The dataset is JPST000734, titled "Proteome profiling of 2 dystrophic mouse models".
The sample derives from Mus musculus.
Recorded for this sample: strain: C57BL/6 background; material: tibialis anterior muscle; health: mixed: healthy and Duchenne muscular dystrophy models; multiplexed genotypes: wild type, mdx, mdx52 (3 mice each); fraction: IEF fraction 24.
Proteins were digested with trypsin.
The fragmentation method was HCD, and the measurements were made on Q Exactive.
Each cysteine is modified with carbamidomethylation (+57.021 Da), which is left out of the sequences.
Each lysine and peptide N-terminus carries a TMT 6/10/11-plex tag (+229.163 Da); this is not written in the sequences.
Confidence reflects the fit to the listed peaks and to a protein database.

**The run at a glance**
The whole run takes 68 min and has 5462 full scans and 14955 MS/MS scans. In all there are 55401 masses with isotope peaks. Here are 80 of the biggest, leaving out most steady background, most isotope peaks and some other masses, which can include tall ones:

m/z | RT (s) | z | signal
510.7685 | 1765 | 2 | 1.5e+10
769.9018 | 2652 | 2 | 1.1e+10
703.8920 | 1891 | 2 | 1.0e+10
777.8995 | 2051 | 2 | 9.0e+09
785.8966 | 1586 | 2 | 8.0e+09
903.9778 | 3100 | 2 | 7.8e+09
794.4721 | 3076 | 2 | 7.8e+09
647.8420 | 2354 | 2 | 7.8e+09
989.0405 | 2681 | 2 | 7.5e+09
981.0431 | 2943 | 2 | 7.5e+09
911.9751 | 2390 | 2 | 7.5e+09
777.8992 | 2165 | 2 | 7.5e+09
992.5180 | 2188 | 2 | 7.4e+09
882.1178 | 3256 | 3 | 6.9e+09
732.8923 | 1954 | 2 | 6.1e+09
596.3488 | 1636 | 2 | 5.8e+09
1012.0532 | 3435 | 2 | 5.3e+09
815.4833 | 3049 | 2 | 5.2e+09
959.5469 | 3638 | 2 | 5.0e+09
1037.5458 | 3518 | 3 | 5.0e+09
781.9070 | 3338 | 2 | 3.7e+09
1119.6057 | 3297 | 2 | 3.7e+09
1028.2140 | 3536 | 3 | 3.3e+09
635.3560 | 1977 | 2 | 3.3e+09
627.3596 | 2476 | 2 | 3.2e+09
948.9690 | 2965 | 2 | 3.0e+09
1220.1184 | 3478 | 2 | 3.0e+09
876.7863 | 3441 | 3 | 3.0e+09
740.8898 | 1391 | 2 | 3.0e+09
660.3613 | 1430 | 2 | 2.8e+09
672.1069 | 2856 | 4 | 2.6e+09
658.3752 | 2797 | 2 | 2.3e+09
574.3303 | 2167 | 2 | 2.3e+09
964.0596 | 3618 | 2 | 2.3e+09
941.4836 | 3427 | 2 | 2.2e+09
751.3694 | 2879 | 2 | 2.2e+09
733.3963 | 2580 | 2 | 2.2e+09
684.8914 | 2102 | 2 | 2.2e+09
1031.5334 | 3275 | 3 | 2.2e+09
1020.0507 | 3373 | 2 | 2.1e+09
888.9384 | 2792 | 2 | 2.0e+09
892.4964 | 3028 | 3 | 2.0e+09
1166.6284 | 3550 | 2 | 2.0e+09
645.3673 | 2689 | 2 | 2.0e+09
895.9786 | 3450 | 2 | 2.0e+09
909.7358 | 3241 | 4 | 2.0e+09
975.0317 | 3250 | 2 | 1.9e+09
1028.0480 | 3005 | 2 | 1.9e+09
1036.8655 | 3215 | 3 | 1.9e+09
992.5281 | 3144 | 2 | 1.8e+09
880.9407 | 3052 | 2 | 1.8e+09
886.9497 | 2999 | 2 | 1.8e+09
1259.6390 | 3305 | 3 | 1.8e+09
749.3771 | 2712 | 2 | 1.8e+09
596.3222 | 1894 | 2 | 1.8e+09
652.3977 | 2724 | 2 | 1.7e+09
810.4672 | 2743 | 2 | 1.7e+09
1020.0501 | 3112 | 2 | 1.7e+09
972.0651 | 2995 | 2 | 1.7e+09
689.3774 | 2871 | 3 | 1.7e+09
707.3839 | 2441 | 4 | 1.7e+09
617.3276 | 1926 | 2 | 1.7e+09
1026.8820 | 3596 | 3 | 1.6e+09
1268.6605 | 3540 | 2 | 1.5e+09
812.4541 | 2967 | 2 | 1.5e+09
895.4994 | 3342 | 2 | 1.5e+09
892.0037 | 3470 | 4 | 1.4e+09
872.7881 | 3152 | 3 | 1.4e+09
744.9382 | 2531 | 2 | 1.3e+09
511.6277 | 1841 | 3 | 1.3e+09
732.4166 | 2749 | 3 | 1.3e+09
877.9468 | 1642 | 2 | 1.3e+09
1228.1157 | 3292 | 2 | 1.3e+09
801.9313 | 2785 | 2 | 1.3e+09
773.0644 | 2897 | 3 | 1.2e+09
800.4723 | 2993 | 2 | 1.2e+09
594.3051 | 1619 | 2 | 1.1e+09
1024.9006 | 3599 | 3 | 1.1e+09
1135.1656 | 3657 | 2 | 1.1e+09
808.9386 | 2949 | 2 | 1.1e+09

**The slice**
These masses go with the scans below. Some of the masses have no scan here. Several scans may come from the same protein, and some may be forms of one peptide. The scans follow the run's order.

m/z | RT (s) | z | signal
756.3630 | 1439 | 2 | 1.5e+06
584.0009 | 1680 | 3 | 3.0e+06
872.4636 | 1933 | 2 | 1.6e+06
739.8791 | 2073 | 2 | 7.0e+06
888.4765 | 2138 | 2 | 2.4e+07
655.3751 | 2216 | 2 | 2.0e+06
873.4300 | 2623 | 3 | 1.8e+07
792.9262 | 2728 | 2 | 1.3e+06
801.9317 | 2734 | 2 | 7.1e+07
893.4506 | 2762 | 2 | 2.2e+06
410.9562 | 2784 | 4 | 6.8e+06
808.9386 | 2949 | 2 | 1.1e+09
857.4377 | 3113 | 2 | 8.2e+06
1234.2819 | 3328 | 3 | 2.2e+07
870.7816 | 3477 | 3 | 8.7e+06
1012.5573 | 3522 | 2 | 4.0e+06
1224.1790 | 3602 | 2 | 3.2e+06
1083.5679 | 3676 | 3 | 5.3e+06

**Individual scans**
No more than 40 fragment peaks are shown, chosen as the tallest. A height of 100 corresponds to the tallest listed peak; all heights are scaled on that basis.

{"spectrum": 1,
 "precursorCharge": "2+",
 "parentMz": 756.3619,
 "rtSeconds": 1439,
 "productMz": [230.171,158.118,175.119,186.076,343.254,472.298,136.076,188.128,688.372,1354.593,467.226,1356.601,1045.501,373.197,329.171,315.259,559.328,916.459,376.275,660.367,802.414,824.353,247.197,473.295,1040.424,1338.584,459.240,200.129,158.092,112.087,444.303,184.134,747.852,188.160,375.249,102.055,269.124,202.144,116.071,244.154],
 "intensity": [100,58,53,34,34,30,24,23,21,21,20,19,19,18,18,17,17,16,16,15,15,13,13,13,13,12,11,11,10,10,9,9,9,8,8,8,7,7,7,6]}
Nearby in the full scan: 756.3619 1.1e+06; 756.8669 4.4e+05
Assignments: y1 +R (175.119), y3 +YE (467.226), y6 +NNE (824.353), y8 +SE (1040.424), b1 +L (343.254), b2 +E (472.298), b3 +S (559.328), b4 +E (688.372), b5 +N (802.414), b6 +N (916.459), b7 +E (1045.501), y1-NH3 (158.092), a1 (315.259), a2 (444.303), prec-NH3^2+ (747.852), Imm-E (102.055), Imm-R-NH3 (112.087), Imm-Y (136.076), cleaved tag (230.171)
Interpretation: LESENNEYER
Match confidence: secure, 99%
Could also be: none
Source protein: Pre-mRNA-processing factor 6 (Prpf6, Q91YR7)

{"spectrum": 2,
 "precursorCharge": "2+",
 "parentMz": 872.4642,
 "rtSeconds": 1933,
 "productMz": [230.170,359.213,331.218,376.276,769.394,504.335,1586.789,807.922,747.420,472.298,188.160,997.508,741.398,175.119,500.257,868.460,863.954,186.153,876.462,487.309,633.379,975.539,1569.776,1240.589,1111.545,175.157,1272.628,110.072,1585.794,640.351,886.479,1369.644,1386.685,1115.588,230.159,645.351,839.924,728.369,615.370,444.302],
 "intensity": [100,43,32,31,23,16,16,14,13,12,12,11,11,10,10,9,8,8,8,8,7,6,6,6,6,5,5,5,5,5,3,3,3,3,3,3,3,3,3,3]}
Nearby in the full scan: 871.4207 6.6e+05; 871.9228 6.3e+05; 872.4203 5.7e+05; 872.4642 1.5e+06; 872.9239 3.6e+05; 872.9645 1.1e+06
Assignments: y1 +K (376.276), y2 +Q (504.335), y3 +E (633.379), y4 +N (747.420), y5 +E (876.462), y6 +V (975.539), y9 +E(-h2o)GE (1272.628), b1 +E (359.213), b2 +L (472.298), b4 +E(-h2o)G (640.351), b5 +E (769.394), b6 +V (868.460), b7 +E (997.508), b8 +N (1111.545), b9 +E (1240.589), y2-NH3 (487.309), y3-H2O (615.370), a1 (331.218), a2 (444.302), a5 (741.398), prec-NH3^2+ (863.954), cleaved tag (230.170)
Interpretation: ELE(-h2o)GEVENEQK
Match confidence: favoured, 80%
Could also be: ELEGE(-h2o)VENEQK, outside chance, 10%
Positional isomers that this scan does not fully resolve.
Source protein: Myosin-1 (Myh1, Q5SX40) (or a close relative)

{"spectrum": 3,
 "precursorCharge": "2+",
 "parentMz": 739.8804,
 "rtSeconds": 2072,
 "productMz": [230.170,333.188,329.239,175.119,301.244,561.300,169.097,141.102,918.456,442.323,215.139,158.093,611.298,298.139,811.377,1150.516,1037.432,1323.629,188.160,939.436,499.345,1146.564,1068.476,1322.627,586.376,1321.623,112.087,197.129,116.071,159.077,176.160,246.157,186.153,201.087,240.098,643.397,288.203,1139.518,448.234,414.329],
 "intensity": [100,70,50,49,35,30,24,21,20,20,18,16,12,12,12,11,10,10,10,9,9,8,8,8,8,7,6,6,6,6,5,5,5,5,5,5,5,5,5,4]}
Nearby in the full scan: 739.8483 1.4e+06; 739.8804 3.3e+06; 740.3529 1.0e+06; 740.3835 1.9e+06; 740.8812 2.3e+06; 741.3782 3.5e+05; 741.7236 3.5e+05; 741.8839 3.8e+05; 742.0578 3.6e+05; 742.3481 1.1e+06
Assignments: nothing assigned
Interpretation: unknown

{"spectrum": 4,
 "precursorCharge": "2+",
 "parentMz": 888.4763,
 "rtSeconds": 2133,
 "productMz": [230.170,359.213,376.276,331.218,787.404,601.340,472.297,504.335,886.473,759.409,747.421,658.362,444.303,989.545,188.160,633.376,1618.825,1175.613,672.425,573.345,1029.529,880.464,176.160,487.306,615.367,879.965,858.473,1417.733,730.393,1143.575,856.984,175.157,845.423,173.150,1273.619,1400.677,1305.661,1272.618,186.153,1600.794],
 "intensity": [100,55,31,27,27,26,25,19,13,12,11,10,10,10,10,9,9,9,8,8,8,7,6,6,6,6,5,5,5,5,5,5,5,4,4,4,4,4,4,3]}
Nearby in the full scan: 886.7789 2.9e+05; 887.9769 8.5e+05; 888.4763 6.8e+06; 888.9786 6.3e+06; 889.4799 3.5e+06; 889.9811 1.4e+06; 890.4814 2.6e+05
Assignments: y1 +K (376.276), y2 +Q (504.335), y3 +E (633.376), y4 +N (747.421), y6 +VE(me) (989.545), y8 +GE (1175.613), y10 +LE (1417.733), b1 +E (359.213), b2 +L (472.297), b3 +E (601.340), b4 +G (658.362), b5 +E (787.404), b6 +V (886.473), b7 +E(me) (1029.529), b8 +N (1143.575), b9 +E (1272.618), b10 +Q (1400.677), y2-NH3 (487.306), y3-H2O (615.367), y4-NH3 (730.393), a1 (331.218), a2 (444.303), a3 (573.345), a5 (759.409), a6 (858.473), prec-NH3^2+ (879.965), cleaved tag (230.170), prec-NH3^2+ isotope (880.464), b9 isotope (1273.619)
Interpretation: ELEGEVE(me)NEQK
Match confidence: probable, 90%
Could also be: none
Source protein: Myosin-1 (Myh1, Q5SX40) (or a close relative)

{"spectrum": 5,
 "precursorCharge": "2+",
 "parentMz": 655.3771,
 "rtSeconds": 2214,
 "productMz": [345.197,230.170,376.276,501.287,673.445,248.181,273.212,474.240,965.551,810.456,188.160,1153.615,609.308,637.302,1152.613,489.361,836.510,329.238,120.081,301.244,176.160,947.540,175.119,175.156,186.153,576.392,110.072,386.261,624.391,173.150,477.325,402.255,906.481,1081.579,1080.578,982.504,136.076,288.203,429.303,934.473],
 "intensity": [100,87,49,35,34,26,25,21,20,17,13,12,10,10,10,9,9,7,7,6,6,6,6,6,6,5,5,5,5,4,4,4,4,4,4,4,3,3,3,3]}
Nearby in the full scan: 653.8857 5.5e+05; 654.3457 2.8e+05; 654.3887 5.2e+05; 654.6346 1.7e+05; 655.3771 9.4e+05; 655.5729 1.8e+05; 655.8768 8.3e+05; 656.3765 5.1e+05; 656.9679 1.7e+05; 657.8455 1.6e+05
Assignments: y1 +K (376.276), y2 +I (489.361), y3 +S (576.392), y4 +P (673.445), y5 +Y (836.510), y6 +E (965.551), b1 +N(deam) (345.197), b2 +E (474.240), b3 +Y (637.302), b6 +PSI (934.473), y6-H2O (947.540), a3 (609.308), a6 (906.481), Imm-Y (136.076), cleaved tag (230.170)
Interpretation: N(deam)EYPSIK
Match confidence: secure, 99%
Could also be: none
Source protein: NPC intracellular cholesterol transporter 2 (Npc2, Q9Z0J0)

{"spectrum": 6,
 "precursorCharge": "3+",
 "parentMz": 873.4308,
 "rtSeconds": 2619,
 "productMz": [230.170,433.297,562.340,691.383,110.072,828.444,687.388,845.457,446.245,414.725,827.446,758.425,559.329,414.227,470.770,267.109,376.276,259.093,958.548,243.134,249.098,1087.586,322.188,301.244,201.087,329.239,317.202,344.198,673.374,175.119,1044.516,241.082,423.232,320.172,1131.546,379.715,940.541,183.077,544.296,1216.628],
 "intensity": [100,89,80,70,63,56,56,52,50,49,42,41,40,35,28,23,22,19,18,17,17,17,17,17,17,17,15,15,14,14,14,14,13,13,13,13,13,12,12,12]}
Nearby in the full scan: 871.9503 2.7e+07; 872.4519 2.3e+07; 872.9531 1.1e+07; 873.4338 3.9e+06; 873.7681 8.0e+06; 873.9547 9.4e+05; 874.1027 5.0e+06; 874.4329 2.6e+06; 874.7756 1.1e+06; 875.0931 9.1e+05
Assignments: y1 +K (376.276), y2 +G (433.297), y3 +E (562.340), y4 +E (691.383), y5 +H (828.444), y5^2+ (414.725), y7 +SE (1044.516), y8 +S (1131.546), b1 +S (317.202), b2 +E (446.245), b3 +L (559.329), b4 +Q (687.388), b5 +A (758.425), b6 +S (845.457), b7 +L (958.548), b8 +E (1087.586), b9 +E (1216.628), y4-H2O (673.374), b6-H2O (827.446), internal EA-H2O (183.077), internal EA (201.087), internal EE-H2O (241.082), internal EL (243.134), internal EH-H2O (249.098), internal EE (259.093), internal EH (267.109), Imm-H (110.072), cleaved tag (230.170)
Interpretation: SELQASLEEAEASSEHEEGK
Match confidence: favoured, 75%
Could also be: none of these, outside chance, 25%

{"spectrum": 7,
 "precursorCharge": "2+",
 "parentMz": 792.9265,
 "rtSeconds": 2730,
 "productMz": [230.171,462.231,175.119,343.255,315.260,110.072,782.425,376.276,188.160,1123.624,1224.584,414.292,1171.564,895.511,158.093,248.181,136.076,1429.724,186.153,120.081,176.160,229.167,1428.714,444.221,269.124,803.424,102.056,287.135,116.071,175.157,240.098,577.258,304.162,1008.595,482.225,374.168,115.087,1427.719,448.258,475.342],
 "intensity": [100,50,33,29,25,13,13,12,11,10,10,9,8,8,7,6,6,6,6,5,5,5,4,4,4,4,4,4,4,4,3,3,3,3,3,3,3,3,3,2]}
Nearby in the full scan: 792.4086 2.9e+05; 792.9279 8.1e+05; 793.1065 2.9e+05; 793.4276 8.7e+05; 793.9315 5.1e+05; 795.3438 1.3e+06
Assignments: y1 +R (175.119), y2 +E (304.162), y4 +AS (462.231), y5 +D (577.258), y7 +LL (803.424), y10 +EQE(-h2o) (1171.564), b1 +I (343.255), b2 +A (414.292), b5 +EQE(-h2o) (782.425), b6 +L (895.511), b7 +L (1008.595), b8 +D (1123.624), y1-NH3 (158.093), y2-NH3 (287.135), y3-NH3 (374.168), y4-H2O (444.221), y11-H2O (1224.584), a1 (315.260), internal QE(-h2o) (240.098), internal EQE(-h2o)L (482.225), Imm-E (102.056), cleaved tag (230.171)
Interpretation: IAEQE(-h2o)LLDASER
Match confidence: uncertain, 45%
Could also be: IAE(-h2o)QELLDASER, uncertain, 45%
Positional isomers that this scan does not fully resolve.
Source protein: Myosin-1 (Myh1, Q5SX40) (or a close relative)

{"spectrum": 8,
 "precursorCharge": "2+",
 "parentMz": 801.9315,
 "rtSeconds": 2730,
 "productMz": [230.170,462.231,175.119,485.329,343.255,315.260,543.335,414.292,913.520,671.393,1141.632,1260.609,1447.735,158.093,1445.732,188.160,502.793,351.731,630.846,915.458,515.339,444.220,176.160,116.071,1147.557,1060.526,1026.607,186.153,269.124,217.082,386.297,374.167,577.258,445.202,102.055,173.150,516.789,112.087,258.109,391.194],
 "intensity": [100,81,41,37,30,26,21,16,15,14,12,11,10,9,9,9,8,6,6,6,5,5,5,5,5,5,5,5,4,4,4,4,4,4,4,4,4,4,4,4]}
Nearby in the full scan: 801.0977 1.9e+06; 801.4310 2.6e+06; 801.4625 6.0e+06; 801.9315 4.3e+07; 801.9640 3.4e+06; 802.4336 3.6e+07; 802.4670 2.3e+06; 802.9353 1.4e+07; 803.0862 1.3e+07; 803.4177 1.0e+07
Assignments: y1 +R (175.119), y3 +SE (391.194), y4 +A (462.231), y5 +D (577.258), y9 (1060.526), y11 +AE (1260.609), b1 +I (343.255), b2 +A (414.292), b3 +E (543.335), b4 +Q (671.393), b6 +EL (913.520), b7 +L (1026.607), b8 +D (1141.632), y1-NH3 (158.093), y3-NH3 (374.167), y4-H2O (444.220), y4-NH3 (445.202), a1 (315.260), a2 (386.297), a3 (515.339), internal SE (217.082), internal EQ (258.109), Imm-E (102.055), Imm-R-NH3 (112.087), cleaved tag (230.170)
Interpretation: IAEQELLDASER
Match confidence: secure, 99%
Could also be: none
Source protein: Myosin-1 (Myh1, Q5SX40) (or a close relative)

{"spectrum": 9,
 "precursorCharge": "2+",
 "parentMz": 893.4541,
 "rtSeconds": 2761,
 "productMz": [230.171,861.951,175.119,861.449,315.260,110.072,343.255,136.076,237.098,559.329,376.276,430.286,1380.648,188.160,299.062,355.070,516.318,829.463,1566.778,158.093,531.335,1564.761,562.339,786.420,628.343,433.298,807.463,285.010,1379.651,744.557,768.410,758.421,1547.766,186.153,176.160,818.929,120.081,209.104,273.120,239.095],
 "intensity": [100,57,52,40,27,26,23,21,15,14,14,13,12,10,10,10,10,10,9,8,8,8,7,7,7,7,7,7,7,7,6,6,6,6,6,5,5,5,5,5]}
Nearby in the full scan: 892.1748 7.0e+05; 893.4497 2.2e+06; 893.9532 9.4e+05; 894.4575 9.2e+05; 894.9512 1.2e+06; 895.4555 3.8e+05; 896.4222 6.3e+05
Assignments: y1 +R (175.119), y4 +LLD (516.318), b1 +I (343.255), b2 +S (430.286), b3 +E (559.329), y1-NH3 (158.093), y2-NH3 (273.120), y12-CH4SO (1379.651), b6-CH4SO (786.420), a1 (315.260), a3 (531.335), prec-CH4SO^2+ (861.449), Imm-Y (136.076), cleaved tag (230.171), prec-CH4SO^2+ isotope (861.951)
Interpretation: ISEM(ox)GSYQELLDR
Match confidence: probable, 90%
Could also be: none
Source protein: Multidrug resistance-associated protein 1 (Abcc1, O35379)

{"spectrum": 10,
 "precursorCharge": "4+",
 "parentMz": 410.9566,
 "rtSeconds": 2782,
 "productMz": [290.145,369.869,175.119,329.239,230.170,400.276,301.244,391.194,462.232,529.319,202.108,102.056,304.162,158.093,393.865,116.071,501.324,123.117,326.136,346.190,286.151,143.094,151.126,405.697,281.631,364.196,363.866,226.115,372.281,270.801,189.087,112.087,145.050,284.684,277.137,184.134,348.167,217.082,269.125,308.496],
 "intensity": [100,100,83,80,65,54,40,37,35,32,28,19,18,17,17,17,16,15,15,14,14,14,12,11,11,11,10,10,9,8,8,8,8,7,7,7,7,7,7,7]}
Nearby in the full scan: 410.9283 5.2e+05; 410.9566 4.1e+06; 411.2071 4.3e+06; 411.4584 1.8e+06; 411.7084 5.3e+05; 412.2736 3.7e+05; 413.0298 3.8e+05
Assignments: y1 +R (175.119), y2 +E (304.162), y3 +S (391.194), y4 +A (462.232), y1-NH3 (158.093), y2-H2O (286.151), Imm-E (102.056), Imm-R-NH3 (112.087), cleaved tag (230.170)
Interpretation: IAEQELLDASER, carrying a calcium ion in place of two protons (+37.947 Da) at an undetermined site
Match confidence: uncertain, 40%
Could also be: none of these, uncertain, 60%
Source protein: Myosin-1 (Myh1, Q5SX40) (or a close relative), if the peptide is right

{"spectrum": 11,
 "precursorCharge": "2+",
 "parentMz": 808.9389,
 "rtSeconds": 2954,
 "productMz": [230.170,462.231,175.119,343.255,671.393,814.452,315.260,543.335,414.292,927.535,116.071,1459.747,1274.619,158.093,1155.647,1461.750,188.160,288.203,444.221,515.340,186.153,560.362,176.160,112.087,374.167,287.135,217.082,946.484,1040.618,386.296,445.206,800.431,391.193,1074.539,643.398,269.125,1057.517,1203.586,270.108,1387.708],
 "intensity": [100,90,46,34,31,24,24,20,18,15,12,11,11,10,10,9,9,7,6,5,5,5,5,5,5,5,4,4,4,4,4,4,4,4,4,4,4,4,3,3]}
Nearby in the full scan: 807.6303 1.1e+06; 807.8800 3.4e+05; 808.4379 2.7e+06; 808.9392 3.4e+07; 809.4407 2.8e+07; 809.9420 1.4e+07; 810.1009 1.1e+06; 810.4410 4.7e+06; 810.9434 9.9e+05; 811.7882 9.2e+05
Compared with scan 8, this peptide measures about 14.01 Da heavier. Recurring here: scan 8's b1, b2, b3, b4, y1, y3 and y4. Shifted by that mass: scan 8's b6 to 927.535, b7 to 1040.618, b8 to 1155.647, y9 to 1074.539, y11 to 1274.619.
Assignments: y1 +R (175.119), y3 +SE (391.193), y4 +A (462.231), y8 (946.484), y9 +Q (1074.539), y10 +E (1203.586), y11 +A (1274.619), b1 +I (343.255), b2 +A (414.292), b3 +E (543.335), b4 +Q (671.393), b5 +E(me) (814.452), b6 +L (927.535), b7 +L (1040.618), b8 +D (1155.647), y1-NH3 (158.093), y2-NH3 (287.135), y3-NH3 (374.167), y4-H2O (444.221), y4-NH3 (445.206), y9-NH3 (1057.517), a1 (315.260), a2 (386.296), a3 (515.340), a4 (643.398), prec-NH3^2+ (800.431), internal SE (217.082), Imm-R-NH3 (112.087), cleaved tag (230.170)
Interpretation: IAEQE(me)LLDASER
Match confidence: probable, 90%
Could also be: none
Source protein: Myosin-1 (Myh1, Q5SX40) (or a close relative)

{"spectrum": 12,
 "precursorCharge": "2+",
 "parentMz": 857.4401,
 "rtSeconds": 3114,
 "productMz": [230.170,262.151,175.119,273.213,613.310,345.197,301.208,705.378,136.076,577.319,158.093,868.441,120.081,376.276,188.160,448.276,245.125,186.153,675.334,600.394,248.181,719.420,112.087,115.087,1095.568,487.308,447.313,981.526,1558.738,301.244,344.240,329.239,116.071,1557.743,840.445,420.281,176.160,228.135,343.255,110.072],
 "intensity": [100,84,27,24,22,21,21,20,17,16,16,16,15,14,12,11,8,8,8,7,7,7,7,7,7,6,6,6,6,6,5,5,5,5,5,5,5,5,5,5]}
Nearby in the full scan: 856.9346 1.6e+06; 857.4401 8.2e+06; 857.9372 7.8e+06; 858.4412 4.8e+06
Assignments: y1 +R (175.119), y2 +S (262.151), b1 +A (301.208), b2 +F (448.276), b3 +E (577.319), b4 +Q (705.378), b5 +Y (868.441), b6 +L (981.526), b7 +N (1095.568), y1-NH3 (158.093), y2-NH3 (245.125), a1 (273.213), a2 (420.281), a5 (840.445), internal LN (228.135), Imm-R-NH3 (112.087), Imm-F (120.081), Imm-Y (136.076), cleaved tag (230.170)
Interpretation: AFEQYLNLEDSR
Match confidence: secure, 99%
Could also be: none
Source protein: TBC1 domain family member 7 (Tbc1d7, Q9D0K0)

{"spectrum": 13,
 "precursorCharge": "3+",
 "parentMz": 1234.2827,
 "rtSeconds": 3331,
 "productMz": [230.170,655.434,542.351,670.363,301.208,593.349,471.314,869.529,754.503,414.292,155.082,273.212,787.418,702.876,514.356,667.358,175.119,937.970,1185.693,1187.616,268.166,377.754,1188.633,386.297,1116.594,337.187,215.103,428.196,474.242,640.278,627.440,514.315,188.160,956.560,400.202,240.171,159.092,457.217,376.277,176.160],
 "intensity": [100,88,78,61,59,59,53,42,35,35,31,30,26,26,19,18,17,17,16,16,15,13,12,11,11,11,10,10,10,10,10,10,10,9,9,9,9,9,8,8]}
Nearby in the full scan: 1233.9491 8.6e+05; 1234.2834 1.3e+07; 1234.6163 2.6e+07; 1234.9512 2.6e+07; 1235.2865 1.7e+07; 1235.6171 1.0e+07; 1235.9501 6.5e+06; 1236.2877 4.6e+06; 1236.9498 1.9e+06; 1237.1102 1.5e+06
Assignments: y1 +R (175.119), y4 +NNA (474.242), y6 +PV (670.363), y7^2+ +K (514.315), y9 +AS (1185.693), y9^2+ (593.349), y12^2+ +SWD (787.418), y14^2+ +WD (937.970), b1 +A (301.208), b2 +L (414.292), b3 +G (471.314), b4 +A (542.351), b5 +L (655.434), b6 +V (754.503), b7 +D (869.529), b8 +S (956.560), b9 +C (1116.594), y4-NH3 (457.217), a1 (273.212), a2 (386.297), a4 (514.356), a5 (627.440), internal PG (155.082), internal VD (215.103), internal PGL (268.166), internal PGLC (428.196), internal PGLCPD (640.278), Imm-W (159.092), cleaved tag (230.170)
Interpretation: ALGALVDSCAPGLCPDWDSWDASKPVNNAR
Match confidence: secure, 99%
Could also be: none
Source protein: Filamin-A (Flna, Q8BTM8)

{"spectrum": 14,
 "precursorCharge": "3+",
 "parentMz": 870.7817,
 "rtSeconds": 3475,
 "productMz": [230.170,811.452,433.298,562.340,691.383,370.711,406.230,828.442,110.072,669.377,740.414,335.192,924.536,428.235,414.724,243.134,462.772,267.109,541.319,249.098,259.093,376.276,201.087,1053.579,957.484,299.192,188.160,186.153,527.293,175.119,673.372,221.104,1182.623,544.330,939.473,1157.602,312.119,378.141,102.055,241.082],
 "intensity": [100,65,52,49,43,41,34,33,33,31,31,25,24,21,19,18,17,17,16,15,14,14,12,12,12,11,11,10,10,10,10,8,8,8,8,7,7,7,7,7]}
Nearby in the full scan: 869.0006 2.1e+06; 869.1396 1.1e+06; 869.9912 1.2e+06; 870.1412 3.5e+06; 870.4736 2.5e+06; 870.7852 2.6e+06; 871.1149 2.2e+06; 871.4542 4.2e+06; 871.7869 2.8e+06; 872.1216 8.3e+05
Assignments: y1 +K (376.276), y2 +G (433.298), y3 +E (562.340), y4 +E (691.383), y5 +H (828.442), y5^2+ (414.724), y6 +E (957.484), y8 +SL (1157.602), b1 +S(-h2o) (299.192), b2 +E (428.235), b3 +L (541.319), b4 +Q (669.377), b5 +A (740.414), b6 +A (811.452), b7 +L (924.536), b8 +E (1053.579), b9 +E (1182.623), y3-H2O (544.330), y4-H2O (673.372), y6-H2O (939.473), internal EA (201.087), internal EE-H2O (241.082), internal EL (243.134), internal EH-H2O (249.098), internal EE (259.093), internal EH (267.109), Imm-E (102.055), Imm-H (110.072), cleaved tag (230.170)
Interpretation: S(-h2o)ELQAALEEAEASLEHEEGK
Match confidence: favoured, 80%
Could also be: SE(-h2o)LQAALEEAEASLEHEEGK, outside chance, 10%
Positional isomers that this scan does not fully resolve.
Source protein: Myosin-1 (Myh1, Q5SX40)

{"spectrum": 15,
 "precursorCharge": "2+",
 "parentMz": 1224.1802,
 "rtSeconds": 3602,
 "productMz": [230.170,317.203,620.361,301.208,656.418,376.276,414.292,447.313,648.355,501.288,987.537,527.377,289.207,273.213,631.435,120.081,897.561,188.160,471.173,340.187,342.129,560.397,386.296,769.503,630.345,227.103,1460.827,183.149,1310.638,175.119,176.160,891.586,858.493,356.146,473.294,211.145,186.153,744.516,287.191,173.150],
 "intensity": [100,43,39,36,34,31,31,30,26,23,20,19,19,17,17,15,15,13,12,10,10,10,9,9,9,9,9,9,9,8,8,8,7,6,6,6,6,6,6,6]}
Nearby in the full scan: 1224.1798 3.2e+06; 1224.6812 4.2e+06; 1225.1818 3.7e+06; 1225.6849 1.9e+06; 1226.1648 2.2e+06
Assignments: y1 +K (376.276), y2 +A (447.313), y3 +I (560.397), y4 +A (631.435), y5 +L (744.516), y6 +F (891.586), y11 (1460.827), b1 +S (317.203), b3 +PS (501.288), b4 +F (648.355), b6 +PL (858.493), b7 +E (987.537), b4-H2O (630.345), b10-H2O (1310.638), a1 (289.207), a3 (473.294), a4 (620.361), internal PL-CO (183.149), internal PL (211.145), internal EP (227.103), internal PLE (340.187), internal PED (342.129), internal EPE (356.146), internal EPED (471.173), Imm-F (120.081), cleaved tag (230.170)
Interpretation: SPSFPLEPEDEVFLAIAK
Match confidence: secure, 99%
Could also be: none
Source protein: TBC1 domain family member 7 (Tbc1d7, Q9D0K0)

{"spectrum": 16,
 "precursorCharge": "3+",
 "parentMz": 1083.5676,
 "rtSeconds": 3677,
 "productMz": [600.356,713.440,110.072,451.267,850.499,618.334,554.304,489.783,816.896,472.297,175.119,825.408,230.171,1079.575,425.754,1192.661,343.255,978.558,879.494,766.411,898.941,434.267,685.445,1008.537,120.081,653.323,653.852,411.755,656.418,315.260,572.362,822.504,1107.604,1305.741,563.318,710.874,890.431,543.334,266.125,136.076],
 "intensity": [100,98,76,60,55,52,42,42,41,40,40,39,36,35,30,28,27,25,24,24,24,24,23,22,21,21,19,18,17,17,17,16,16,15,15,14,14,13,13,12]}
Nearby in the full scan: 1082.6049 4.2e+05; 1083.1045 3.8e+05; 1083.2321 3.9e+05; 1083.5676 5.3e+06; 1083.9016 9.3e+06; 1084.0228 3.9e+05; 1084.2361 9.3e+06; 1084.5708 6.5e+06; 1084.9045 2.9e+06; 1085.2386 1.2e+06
Assignments: y1 +R (175.119), y3 +YI (451.267), y5 +SD (653.323), y6 +L (766.411), y7 +L (879.494), y8 +E (1008.537), y9 +A (1079.575), y10 +L (1192.661), y11 +L (1305.741), b1 +I (343.255), b2 +E (472.297), b3 +Q (600.356), b4 +L (713.440), b5 +H (850.499), b5^2+ (425.754), b6 +Q (978.558), b6^2+ (489.783), b7 +E (1107.604), b7^2+ (554.304), b8^2+ +Q (618.334), b9^2+ +A (653.852), b10^2+ +N (710.874), b12^2+ +ND (825.408), b13^2+ +F (898.941), b12-NH3^2+ (816.896), b13-NH3^2+ (890.431), a1 (315.260), a3 (572.362), a4 (685.445), a5 (822.504), internal HQ (266.125), Imm-H (110.072), Imm-F (120.081), Imm-Y (136.076), cleaved tag (230.171)
Interpretation: IEQLHQEQANNDFFLLAELLSDYIR
Match confidence: secure, 99%
Could also be: none
Source protein: Sorting nexin-1 (Snx1, Q3TI63)

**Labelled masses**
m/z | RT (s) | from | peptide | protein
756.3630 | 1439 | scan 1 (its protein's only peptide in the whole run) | LESENNEYER | Prpf6 (rests on one peptide)
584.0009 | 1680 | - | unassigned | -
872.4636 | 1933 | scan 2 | ELE(-h2o)GEVENEQK (site uncertain) | Myh1 (or a close relative)
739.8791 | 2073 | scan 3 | unassigned | -
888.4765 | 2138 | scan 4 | ELEGEVE(me)NEQK | Myh1 (or a close relative)
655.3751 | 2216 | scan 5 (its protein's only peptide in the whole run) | N(deam)EYPSIK | Npc2 (rests on one peptide)
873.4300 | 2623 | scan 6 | SELQASLEEAEASSEHEEGK (uncertain) | -
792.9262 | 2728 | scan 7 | IAEQE(-h2o)LLDASER (site uncertain) | Myh1 (or a close relative)
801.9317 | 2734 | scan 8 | IAEQELLDASER | Myh1 (or a close relative)
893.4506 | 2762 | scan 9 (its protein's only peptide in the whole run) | ISEM(ox)GSYQELLDR | Abcc1 (rests on one peptide)
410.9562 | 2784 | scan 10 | IAEQELLDASER with a calcium ion in place of two protons (+37.947 Da); the site is not settled (only a guess) | Myh1 (or a close relative), if the peptide is right
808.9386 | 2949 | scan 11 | IAEQE(me)LLDASER | Myh1 (or a close relative)
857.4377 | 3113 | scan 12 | AFEQYLNLEDSR | Tbc1d7
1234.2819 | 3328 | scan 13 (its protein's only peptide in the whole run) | ALGALVDSCAPGLCPDWDSWDASKPVNNAR | Flna (rests on one peptide)
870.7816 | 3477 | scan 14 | S(-h2o)ELQAALEEAEASLEHEEGK (site uncertain) | Myh1
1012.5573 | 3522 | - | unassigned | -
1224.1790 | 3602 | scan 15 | SPSFPLEPEDEVFLAIAK | Tbc1d7
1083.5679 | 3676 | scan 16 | IEQLHQEQANNDFFLLAELLSDYIR | Snx1

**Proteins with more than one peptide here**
- Scans 2, 4, 7, 8, 11 and 14: 3 peptides of Myosin-1 (Myh1, Q5SX40). These scans cover residues 1545-1564, 1708-1719 and 1828-1838 of its 1942 residues. 2 of the peptides could also come from a close relative. Scan 10 may belong here too.
- Scans 12 and 15: 2 peptides of TBC1 domain family member 7 (Tbc1d7, Q9D0K0). These scans cover residues 122-139 and 176-187 of its 293 residues.